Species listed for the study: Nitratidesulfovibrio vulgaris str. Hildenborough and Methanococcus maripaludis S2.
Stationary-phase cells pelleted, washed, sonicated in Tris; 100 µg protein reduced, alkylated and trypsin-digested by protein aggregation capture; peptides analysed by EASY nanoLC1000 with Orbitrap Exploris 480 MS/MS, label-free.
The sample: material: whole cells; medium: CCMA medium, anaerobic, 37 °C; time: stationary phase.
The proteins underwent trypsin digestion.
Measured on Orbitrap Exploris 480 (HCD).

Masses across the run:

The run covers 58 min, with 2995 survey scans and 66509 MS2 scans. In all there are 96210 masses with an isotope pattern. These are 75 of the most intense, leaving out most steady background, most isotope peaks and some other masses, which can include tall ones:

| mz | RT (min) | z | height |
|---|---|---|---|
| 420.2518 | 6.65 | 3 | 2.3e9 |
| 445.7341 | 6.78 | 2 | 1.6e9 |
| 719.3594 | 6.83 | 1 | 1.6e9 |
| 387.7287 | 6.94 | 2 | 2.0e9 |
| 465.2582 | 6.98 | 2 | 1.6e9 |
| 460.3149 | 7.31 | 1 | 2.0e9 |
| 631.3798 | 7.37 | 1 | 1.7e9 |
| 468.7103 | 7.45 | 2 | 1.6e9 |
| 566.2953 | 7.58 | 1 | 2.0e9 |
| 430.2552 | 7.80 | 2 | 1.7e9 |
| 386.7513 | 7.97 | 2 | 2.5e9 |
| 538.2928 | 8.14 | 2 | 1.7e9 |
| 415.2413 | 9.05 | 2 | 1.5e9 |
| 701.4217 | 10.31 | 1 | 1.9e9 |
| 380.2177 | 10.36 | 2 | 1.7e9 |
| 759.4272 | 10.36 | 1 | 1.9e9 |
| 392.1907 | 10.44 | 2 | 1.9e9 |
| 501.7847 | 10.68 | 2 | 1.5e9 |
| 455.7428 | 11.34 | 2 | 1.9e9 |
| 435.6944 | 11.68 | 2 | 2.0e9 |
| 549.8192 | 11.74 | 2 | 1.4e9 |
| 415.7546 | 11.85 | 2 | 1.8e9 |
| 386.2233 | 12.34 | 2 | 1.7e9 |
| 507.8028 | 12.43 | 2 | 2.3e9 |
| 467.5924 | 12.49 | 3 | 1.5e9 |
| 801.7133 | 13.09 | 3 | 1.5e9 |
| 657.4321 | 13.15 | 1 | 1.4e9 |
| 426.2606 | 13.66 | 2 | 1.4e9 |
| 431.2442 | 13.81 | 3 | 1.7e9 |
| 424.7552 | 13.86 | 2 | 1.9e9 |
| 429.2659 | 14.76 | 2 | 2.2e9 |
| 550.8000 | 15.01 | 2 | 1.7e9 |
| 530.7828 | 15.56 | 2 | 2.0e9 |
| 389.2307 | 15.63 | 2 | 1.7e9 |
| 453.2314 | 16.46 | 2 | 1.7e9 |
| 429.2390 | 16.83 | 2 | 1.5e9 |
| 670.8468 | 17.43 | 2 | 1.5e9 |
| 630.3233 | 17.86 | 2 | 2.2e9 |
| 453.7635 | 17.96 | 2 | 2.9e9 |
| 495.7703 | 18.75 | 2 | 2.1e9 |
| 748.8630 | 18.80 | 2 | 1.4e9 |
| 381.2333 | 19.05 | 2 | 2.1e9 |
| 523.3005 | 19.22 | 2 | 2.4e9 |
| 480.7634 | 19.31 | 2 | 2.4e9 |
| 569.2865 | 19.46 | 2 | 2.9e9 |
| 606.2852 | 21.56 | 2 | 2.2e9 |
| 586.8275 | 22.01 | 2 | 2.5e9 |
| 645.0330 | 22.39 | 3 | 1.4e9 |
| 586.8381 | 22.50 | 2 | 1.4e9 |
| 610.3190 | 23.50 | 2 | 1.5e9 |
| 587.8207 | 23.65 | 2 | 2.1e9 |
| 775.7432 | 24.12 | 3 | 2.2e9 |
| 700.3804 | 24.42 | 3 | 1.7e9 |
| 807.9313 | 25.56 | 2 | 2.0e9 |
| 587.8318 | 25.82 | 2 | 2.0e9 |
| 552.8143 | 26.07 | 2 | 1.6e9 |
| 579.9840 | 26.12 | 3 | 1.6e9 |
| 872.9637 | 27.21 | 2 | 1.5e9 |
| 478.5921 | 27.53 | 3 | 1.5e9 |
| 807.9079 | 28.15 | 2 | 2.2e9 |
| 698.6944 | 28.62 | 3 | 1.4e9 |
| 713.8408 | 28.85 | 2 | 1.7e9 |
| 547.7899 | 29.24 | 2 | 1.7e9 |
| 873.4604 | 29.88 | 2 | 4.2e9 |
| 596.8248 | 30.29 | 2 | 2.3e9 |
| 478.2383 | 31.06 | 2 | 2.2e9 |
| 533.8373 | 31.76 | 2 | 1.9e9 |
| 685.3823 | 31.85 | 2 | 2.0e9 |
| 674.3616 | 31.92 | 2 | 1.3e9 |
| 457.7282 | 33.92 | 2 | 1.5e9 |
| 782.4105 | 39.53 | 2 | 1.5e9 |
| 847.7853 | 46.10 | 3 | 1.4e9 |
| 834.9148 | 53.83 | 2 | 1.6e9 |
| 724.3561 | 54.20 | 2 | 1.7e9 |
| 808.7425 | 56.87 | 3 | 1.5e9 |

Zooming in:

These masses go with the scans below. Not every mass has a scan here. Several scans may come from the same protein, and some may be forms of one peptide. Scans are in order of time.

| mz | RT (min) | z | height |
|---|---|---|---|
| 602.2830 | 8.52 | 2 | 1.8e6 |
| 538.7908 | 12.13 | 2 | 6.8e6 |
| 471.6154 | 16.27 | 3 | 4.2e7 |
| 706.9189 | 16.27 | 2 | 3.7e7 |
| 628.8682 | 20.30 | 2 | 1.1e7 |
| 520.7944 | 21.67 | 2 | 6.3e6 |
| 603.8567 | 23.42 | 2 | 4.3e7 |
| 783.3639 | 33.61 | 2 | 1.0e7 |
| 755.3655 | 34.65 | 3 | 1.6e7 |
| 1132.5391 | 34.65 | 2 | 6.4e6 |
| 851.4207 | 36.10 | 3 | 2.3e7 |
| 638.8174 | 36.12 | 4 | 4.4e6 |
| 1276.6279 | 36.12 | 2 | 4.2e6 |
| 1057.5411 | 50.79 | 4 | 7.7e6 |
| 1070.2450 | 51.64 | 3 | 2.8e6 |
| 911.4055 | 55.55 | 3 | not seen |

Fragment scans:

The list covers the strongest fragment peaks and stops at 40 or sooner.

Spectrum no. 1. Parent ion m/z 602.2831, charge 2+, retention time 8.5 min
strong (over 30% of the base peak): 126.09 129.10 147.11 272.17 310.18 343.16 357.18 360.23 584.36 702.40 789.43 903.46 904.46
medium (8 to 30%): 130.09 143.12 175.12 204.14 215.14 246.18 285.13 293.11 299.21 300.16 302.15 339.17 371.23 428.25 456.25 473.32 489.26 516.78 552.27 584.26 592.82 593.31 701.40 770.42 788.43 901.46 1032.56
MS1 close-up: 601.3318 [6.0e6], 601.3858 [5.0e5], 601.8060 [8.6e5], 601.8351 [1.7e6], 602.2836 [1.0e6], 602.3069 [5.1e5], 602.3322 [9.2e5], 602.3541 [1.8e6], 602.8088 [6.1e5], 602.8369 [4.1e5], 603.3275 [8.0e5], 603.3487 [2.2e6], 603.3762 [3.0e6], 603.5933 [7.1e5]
Peak annotations: -
Likeliest peptide: unassigned

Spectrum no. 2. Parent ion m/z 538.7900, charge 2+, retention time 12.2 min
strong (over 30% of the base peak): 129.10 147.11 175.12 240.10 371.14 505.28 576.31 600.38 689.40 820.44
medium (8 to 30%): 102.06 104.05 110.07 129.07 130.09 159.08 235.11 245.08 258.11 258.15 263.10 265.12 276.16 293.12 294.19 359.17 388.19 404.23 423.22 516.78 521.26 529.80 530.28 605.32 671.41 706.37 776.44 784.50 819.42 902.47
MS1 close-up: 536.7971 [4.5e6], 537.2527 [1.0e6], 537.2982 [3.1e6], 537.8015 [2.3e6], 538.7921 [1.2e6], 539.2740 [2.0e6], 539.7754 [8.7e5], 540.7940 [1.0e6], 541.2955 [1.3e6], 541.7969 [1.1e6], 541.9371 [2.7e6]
Peak annotations: 175.12 is y1, 819.42 is y7, 902.47 is b8, 530.28 is precursor-NH3^2+
Likeliest peptide: TRDITSLDR
Posterior probability: 90%
Lower-ranked matches: nothing close
Likely also present: EQMLATTQR (2+), giving 258.11 is b2, 404.23 is y3, 505.28 is y4, 576.31 is y5, 689.40 is y6, 820.44 is y7

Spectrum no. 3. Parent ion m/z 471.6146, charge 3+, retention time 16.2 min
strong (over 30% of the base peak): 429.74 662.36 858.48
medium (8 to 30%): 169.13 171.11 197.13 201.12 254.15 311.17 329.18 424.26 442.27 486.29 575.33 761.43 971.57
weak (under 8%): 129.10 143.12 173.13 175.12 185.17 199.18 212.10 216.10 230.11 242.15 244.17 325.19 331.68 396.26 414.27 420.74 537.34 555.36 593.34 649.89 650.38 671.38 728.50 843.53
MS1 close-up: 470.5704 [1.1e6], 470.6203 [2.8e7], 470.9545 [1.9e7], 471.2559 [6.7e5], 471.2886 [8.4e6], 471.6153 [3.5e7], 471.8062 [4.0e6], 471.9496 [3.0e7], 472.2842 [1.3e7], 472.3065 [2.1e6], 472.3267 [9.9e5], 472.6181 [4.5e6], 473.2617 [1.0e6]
Peak annotations: 175.12 is y1, 575.33 is y6, 662.36 is y7, 331.68 is y7^2+, 761.43 is y8, 858.48 is y9, 429.74 is y9^2+, 971.57 is y10, 486.29 is y10^2+, 650.38 is y14^2+, 171.11 is b2, 242.15 is b3, 442.27 is b5, 555.36 is b6, 420.74 is y9-H2O^2+, 325.19 is b4-H2O, 424.26 is b5-H2O, 537.34 is b6-H2O, 143.12 is a2, 414.27 is a5, 169.13 is PV-CO internal, 173.13 is TV-CO internal, 197.13 is PV internal, 201.12 is TV internal, 212.10 is GAT-H2O internal, 216.10 is GGT internal, 230.11 is GAT internal, 329.18 is GATV internal
Likeliest peptide: LGATVIPVSGGGTKR
Posterior probability: 99%
Lower-ranked matches: nothing close

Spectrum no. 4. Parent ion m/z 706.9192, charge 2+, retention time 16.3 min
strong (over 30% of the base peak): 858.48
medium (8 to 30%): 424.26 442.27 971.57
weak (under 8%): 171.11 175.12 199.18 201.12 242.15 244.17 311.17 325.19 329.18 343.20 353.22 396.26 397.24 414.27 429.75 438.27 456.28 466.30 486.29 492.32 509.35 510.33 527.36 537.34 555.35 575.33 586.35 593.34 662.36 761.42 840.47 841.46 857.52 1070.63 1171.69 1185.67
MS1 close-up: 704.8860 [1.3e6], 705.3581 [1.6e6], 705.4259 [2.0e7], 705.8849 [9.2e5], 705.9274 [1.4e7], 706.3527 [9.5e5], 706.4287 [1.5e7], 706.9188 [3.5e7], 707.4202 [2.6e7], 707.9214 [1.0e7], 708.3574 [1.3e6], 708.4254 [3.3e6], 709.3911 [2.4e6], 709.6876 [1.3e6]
Same neutral mass as scan 3, in a different charge state and at about the same time. Shared peaks include that scan's y1, y6, y7, y8, y9, y9^2+, y10 and y10^2+.
Peak annotations: 175.12 is y1, 575.33 is y6, 662.36 is y7, 761.42 is y8, 858.48 is y9, 429.75 is y9^2+, 971.57 is y10, 486.29 is y10^2+, 1070.63 is y11, 1171.69 is y12, 586.35 is y12^2+, 171.11 is b2, 242.15 is b3, 343.20 is b4, 442.27 is b5, 555.35 is b6, 840.47 is y9-H2O, 841.46 is y9-NH3, 325.19 is b4-H2O, 424.26 is b5-H2O, 537.34 is b6-H2O, 414.27 is a5, 527.36 is a6, 201.12 is TV internal, 329.18 is GATV internal, 397.24 is IPVS internal
Likeliest peptide: LGATVIPVSGGGTKR
Posterior probability: 99%
Lower-ranked matches: nothing close

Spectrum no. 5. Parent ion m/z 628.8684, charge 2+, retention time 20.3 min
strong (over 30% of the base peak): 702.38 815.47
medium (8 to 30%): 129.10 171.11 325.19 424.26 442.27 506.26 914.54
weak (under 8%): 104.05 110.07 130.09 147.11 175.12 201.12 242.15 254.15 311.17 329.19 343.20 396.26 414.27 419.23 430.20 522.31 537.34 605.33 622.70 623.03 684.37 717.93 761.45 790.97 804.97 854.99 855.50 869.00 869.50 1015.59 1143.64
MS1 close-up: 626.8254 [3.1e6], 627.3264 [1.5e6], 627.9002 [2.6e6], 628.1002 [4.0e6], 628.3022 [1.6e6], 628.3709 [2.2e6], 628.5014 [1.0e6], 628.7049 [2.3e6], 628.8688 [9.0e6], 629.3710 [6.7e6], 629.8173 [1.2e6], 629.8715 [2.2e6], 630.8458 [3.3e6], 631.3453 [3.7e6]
Relative to scan 3, this peptide measures about 156.10 Da lighter. Shared peaks include scan 3's b2, b3 and b5. Moved by the same mass: scan 3's y6 to 419.23 (y5 here), y7 to 506.26 (y6 here), y8 to 605.33 (y7 here), y9 to 702.38 (y8 here), y10 to 815.47 (y9 here).
Peak annotations: 147.11 is y1, 419.23 is y5, 506.26 is y6, 605.33 is y7, 702.38 is y8, 815.47 is y9, 914.54 is y10, 1015.59 is y11, 1143.64 is y13, 171.11 is b2, 242.15 is b3, 343.20 is b4, 442.27 is b5, 129.10 is y1-H2O, 130.09 is y1-NH3, 684.37 is y8-H2O, 325.19 is b4-H2O, 424.26 is b5-H2O, 537.34 is b6-H2O, 414.27 is a5, 201.12 is TV internal, 329.19 is GATV internal
Likeliest peptide: LGATVIPVSGGGTK
Posterior probability: 99%
Lower-ranked matches: nothing close

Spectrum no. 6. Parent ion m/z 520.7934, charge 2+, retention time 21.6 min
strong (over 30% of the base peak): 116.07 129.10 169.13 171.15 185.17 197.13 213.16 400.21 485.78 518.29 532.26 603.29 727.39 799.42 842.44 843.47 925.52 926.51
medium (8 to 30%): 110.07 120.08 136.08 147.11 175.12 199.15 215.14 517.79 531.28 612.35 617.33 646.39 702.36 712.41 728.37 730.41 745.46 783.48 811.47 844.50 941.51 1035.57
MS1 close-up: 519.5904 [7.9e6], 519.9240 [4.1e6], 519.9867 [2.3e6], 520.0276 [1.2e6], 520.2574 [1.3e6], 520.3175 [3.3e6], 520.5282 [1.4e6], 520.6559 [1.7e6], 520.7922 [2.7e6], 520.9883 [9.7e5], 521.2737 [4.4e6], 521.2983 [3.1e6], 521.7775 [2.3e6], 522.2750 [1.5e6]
Peak annotations: 116.07 is y1, 842.44 is y7, 941.51 is y8, 199.15 is b2, 712.41 is b6, 811.47 is b7, 925.52 is b8, 171.15 is a2, 783.48 is a7
Likeliest peptide: VVDLREVNP
Posterior probability: 99%
Lower-ranked matches: nothing close

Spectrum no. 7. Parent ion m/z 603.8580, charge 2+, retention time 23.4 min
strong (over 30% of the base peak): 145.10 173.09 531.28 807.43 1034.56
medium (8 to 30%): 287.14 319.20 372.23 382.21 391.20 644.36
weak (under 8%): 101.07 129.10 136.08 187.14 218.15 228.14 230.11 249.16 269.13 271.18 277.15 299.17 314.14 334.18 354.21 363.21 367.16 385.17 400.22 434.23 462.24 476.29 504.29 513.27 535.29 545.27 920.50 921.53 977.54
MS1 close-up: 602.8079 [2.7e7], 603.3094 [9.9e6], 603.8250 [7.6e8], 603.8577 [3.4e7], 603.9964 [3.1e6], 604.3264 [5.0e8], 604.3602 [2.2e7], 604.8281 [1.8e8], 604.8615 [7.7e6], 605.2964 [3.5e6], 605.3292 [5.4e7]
Peak annotations: -
Likeliest peptide: no peptide assigned
Some peaks fit a peptide that may have been co-isolated: TAGGLYIPDTAK (2+), giving 173.09 is b2, 218.15 is y2, 230.11 is b3, 287.14 is b4, 319.20 is y3, 400.22 is b5, 531.28 is y5, 644.36 is y6, 807.43 is y7, 920.50 is y8, 1034.56 is y10

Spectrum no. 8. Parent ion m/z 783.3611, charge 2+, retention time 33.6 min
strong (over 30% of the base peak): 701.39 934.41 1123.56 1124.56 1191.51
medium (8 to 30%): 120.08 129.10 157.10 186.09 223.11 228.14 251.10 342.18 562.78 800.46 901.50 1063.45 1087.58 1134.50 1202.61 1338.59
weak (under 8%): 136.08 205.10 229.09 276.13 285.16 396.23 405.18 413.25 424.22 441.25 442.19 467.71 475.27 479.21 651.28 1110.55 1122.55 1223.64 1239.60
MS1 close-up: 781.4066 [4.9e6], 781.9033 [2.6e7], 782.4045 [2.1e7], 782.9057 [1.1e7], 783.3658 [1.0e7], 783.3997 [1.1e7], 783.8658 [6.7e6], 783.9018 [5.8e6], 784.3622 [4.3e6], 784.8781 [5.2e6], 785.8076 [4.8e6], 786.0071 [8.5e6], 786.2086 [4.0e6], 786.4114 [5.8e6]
Peak annotations: 651.28 is y5, 934.41 is y7, 467.71 is y7^2+, 1063.45 is y8, 1134.50 is y9, 1191.51 is y10, 1338.59 is y11, 228.14 is b3, 405.18 is FGAE internal, 120.08 is F immonium
Likeliest peptide: AGVFGAEPWSEEMR
Posterior probability: 90%
Lower-ranked matches: nothing close

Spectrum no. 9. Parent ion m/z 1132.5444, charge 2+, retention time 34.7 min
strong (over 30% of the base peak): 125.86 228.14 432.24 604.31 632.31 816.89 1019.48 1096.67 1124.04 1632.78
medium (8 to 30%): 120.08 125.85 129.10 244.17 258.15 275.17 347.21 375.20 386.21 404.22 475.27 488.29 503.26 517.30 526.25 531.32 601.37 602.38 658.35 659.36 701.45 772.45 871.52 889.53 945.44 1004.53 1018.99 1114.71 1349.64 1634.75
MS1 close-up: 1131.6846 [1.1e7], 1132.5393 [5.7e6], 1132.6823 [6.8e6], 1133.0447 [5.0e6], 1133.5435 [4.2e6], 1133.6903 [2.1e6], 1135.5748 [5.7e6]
Compared with scan 8, this peptide measures about 698.37 Da heavier. Recurring here: that scan's b3. Shifted by that mass, divided by the ion's charge: scan 8's y5 to 1349.64 (y11 here), y7 to 1632.78 (y13 here), y7^2+ to 816.89 (y13^2+ here).
Peak annotations: 275.17 is y2, 517.30 is y4, 1004.53 is y8, 1349.64 is y11, 1632.78 is y13, 816.89 is y13^2+, 945.44 is y16^2+, 1018.99 is y17^2+, 228.14 is b3, 375.20 is b4, 503.26 is b6, 632.31 is b7, 129.10 is y1-H2O, 258.15 is y2-NH3, 386.21 is y3-H2O, 347.21 is a4, 475.27 is a6, 604.31 is a7, 120.08 is F immonium, 1019.48 is y17^2+ M+1
Likeliest peptide: AGVFGAEPWSEEMRAEIEQK
Posterior probability: 90%
Lower-ranked matches: nothing close

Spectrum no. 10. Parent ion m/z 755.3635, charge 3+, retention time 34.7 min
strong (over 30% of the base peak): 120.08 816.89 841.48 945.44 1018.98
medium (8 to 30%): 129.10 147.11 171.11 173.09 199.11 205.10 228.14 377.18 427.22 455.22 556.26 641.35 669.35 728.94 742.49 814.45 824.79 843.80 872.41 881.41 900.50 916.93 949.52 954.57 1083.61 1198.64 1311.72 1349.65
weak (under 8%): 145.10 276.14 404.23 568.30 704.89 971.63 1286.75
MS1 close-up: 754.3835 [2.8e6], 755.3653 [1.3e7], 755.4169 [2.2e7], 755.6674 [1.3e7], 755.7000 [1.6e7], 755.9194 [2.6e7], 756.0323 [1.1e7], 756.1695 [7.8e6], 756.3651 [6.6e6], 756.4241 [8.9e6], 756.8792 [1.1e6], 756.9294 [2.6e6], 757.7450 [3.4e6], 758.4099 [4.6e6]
The same neutral mass as scan 9, at another charge and at about the same time. The peaks in common include that scan's b3, y11, y13^2+, y16^2+ and y17^2+.
Peak annotations: 147.11 is y1, 1349.65 is y11, 816.89 is y13^2+, 881.41 is y14^2+, 916.93 is y15^2+, 945.44 is y16^2+, 1018.98 is y17^2+, 228.14 is b3, 129.10 is y1-H2O, 872.41 is y14-H2O^2+, 205.10 is FG internal, 276.14 is FGA internal, 120.08 is F immonium
Likeliest peptide: AGVFGAEPWSEEMRAEIEQK
Posterior probability: 90%
Lower-ranked matches: nothing close
Likely also present: TPIDEIPVEIVER (2+), giving 199.11 is b2, 427.22 is b4, 556.26 is b5, 669.35 is b6, 841.48 is y7, 954.57 is y8, 1083.61 is y9, 1198.64 is y10, 1311.72 is y11

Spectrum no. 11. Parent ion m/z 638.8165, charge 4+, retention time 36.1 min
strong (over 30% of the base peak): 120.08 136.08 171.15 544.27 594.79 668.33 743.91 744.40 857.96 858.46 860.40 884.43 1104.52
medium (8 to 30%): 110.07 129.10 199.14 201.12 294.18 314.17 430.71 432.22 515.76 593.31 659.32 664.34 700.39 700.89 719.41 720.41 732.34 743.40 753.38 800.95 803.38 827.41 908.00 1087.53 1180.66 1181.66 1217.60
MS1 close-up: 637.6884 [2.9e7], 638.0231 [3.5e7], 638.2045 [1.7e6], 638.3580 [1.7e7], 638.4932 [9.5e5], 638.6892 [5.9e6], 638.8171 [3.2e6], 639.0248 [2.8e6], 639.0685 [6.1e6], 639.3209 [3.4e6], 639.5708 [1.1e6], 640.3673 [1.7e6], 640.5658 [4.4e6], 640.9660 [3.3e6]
Peak annotations: 432.22 is y4, 732.34 is y6, 803.38 is y7, 860.40 is y8, 430.71 is y8^2+, 515.76 is y10^2+, 1087.53 is y11, 544.27 is y11^2+, 594.79 is y12^2+, 668.33 is y13^2+, 753.38 is y15^2+, 593.31 is b5, 664.34 is b6, 827.41 is b7, 884.43 is b8, 1104.52 is b10, 1217.60 is b11, 659.32 is y13-H2O^2+, 201.12 is a2, 110.07 is H immonium, 120.08 is F immonium, 136.08 is Y immonium
Likeliest peptide: DLIHNAYGYGLFTGGLGAHYGAER
Posterior probability: 99%
Lower-ranked matches: nothing close

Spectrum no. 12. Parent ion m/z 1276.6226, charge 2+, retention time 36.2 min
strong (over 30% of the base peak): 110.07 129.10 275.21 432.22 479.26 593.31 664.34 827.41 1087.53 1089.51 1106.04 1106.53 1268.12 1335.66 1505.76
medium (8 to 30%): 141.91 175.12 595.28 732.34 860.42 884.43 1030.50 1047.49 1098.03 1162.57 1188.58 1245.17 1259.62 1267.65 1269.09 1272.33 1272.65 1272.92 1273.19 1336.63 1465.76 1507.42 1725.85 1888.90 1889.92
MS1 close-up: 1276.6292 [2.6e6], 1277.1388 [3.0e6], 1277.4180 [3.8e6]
Same neutral mass as scan 11, at another charge and at about the same time. Shared peaks include scan 11's b5, b6, b7, b8, y4, y6, y8 and y11.
Peak annotations: 175.12 is y1, 432.22 is y4, 595.28 is y5, 732.34 is y6, 860.42 is y8, 1030.50 is y10, 1087.53 is y11, 1188.58 is y12, 1335.66 is y13, 1505.76 is y15, 1725.85 is y17, 1888.90 is y18, 1106.04 is y21^2+, 1162.57 is y22^2+, 479.26 is b4, 593.31 is b5, 664.34 is b6, 827.41 is b7, 884.43 is b8, 1047.49 is b9, 1089.51 is b21^2+, 1268.12 is precursor-NH3^2+, 110.07 is H immonium
Likeliest peptide: DLIHNAYGYGLFTGGLGAHYGAER
Posterior probability: 99%
Lower-ranked matches: nothing close

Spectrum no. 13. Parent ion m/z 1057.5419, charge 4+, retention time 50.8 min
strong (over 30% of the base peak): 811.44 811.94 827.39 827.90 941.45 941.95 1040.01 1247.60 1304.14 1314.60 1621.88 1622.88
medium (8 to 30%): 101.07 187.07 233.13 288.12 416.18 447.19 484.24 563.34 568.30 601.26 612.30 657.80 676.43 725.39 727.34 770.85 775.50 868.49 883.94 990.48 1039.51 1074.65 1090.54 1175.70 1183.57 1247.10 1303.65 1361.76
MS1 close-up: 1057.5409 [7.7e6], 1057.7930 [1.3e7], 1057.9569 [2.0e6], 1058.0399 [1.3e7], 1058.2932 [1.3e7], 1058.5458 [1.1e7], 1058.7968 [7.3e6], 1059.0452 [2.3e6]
Peak annotations: 563.34 is y5, 676.43 is y6, 775.50 is y7, 1074.65 is y10, 1175.70 is y11, 1361.76 is y13, 1621.88 is y15, 811.44 is y15^2+, 601.26 is b10^2+, 1314.60 is b11, 657.80 is b11^2+, 770.85 is b13^2+, 827.39 is b14^2+, 883.94 is b15^2+, 941.45 is b16^2+, 1039.51 is b18^2+, 1247.10 is b22^2+, 1303.65 is b23^2+, 187.07 is GE internal, 288.12 is TGE internal, 416.18 is TGEQ internal, 447.19 is PYGE internal, 484.24 is PVTGE internal, 568.30 is PEIID internal, 612.30 is PVTGEQ internal, 101.07 is Q immonium, 811.94 is y15^2+ M+1, 827.90 is b14^2+ M+1, 941.95 is b16^2+ M+1, 1040.01 is b18^2+ M+1, 1247.60 is b22^2+ M+1, 1304.14 is b23^2+ M+1, 1622.88 is y15 M+1
Likeliest peptide: SGMHIFEDHFLPEIIDPVTGEQLPYGETGELVITTLTK
Posterior probability: 90%
Lower-ranked matches: nothing close

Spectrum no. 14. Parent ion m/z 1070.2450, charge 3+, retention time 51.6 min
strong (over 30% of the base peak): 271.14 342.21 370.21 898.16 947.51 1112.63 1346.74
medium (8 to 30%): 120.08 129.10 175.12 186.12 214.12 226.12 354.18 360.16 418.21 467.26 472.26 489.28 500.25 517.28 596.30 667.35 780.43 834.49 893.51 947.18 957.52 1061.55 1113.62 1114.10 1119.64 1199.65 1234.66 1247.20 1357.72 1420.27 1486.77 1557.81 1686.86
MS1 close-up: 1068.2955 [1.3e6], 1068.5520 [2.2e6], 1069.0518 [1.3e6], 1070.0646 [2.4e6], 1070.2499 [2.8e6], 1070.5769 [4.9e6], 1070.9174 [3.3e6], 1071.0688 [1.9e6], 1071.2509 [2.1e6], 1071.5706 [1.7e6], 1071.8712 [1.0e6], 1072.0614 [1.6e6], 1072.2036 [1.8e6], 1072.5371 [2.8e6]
Peak annotations: 175.12 is y1, 1112.63 is y9, 1199.65 is y10, 1357.72 is y12, 1486.77 is y13, 1557.81 is y14, 1686.86 is y15, 1346.74 is y24^2+, 1420.27 is y25^2+, 271.14 is b3, 370.21 is b4, 517.28 is b5, 500.25 is b5-NH3, 129.10 is a2, 342.21 is a4, 489.28 is a5, 186.12 is VN-CO internal, 214.12 is VN internal, 226.12 is PQ internal, 354.18 is PQQ internal, 467.26 is PQQI internal, 472.26 is VFPQ internal, 596.30 is PQQIE internal, 667.35 is PQQIEA internal, 120.08 is F immonium
Likeliest peptide: GVNVFPQQIEAIIIEAEGTSPHYQIVVTR
Posterior probability: 90%
Lower-ranked matches: nothing close

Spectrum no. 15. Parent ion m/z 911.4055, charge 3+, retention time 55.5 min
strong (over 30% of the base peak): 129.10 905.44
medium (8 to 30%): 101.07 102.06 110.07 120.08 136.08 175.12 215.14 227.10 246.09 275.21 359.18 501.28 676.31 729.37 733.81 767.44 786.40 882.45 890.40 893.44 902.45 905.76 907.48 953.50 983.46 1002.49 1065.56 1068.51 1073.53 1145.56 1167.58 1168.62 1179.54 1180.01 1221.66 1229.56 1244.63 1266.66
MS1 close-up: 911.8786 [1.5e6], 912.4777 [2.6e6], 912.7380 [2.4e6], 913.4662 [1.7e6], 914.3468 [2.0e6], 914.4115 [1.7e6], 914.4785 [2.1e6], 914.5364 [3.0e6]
Peak annotations: -
Likeliest peptide: unidentified

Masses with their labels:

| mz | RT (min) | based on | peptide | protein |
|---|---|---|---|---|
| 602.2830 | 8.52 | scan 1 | no label | - |
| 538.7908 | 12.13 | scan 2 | TRDITSLDR | paaK-2 |
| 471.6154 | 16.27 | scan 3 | LGATVIPVSGGGTKR | paaK-2 |
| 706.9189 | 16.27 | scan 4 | LGATVIPVSGGGTKR | paaK-2 |
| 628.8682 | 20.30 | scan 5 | LGATVIPVSGGGTK | paaK-2 |
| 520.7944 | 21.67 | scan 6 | VVDLREVNP | paaK-2 |
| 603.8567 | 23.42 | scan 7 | no label | - |
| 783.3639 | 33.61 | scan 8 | AGVFGAEPWSEEMR | paaK-2 |
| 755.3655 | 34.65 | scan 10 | AGVFGAEPWSEEMRAEIEQK | paaK-2 |
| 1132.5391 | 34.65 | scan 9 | AGVFGAEPWSEEMRAEIEQK | paaK-2 |
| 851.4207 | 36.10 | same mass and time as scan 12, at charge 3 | DLIHNAYGYGLFTGGLGAHYGAER | paaK-2 |
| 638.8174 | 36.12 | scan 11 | DLIHNAYGYGLFTGGLGAHYGAER | paaK-2 |
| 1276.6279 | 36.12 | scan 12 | DLIHNAYGYGLFTGGLGAHYGAER | paaK-2 |
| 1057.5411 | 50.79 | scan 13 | SGMHIFEDHFLPEIIDPVTGEQLPYGETGELVITTLTK | paaK-2 |
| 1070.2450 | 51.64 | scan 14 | GVNVFPQQIEAIIIEAEGTSPHYQIVVTR | paaK-2 |
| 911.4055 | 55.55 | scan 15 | no label | - |

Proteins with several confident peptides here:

- Scans 2, 3, 4, 5, 6, 8, 9, 10, 11, 12, 13 and 14: 9 peptides of Phenylacetate-coenzyme A ligase (paaK-2, Q72BM0, Nitratidesulfovibrio vulgaris). These scans cover residues 127-165, 206-225, 253-290, 300-308, 335-363 and 427-435 of its 435 residues.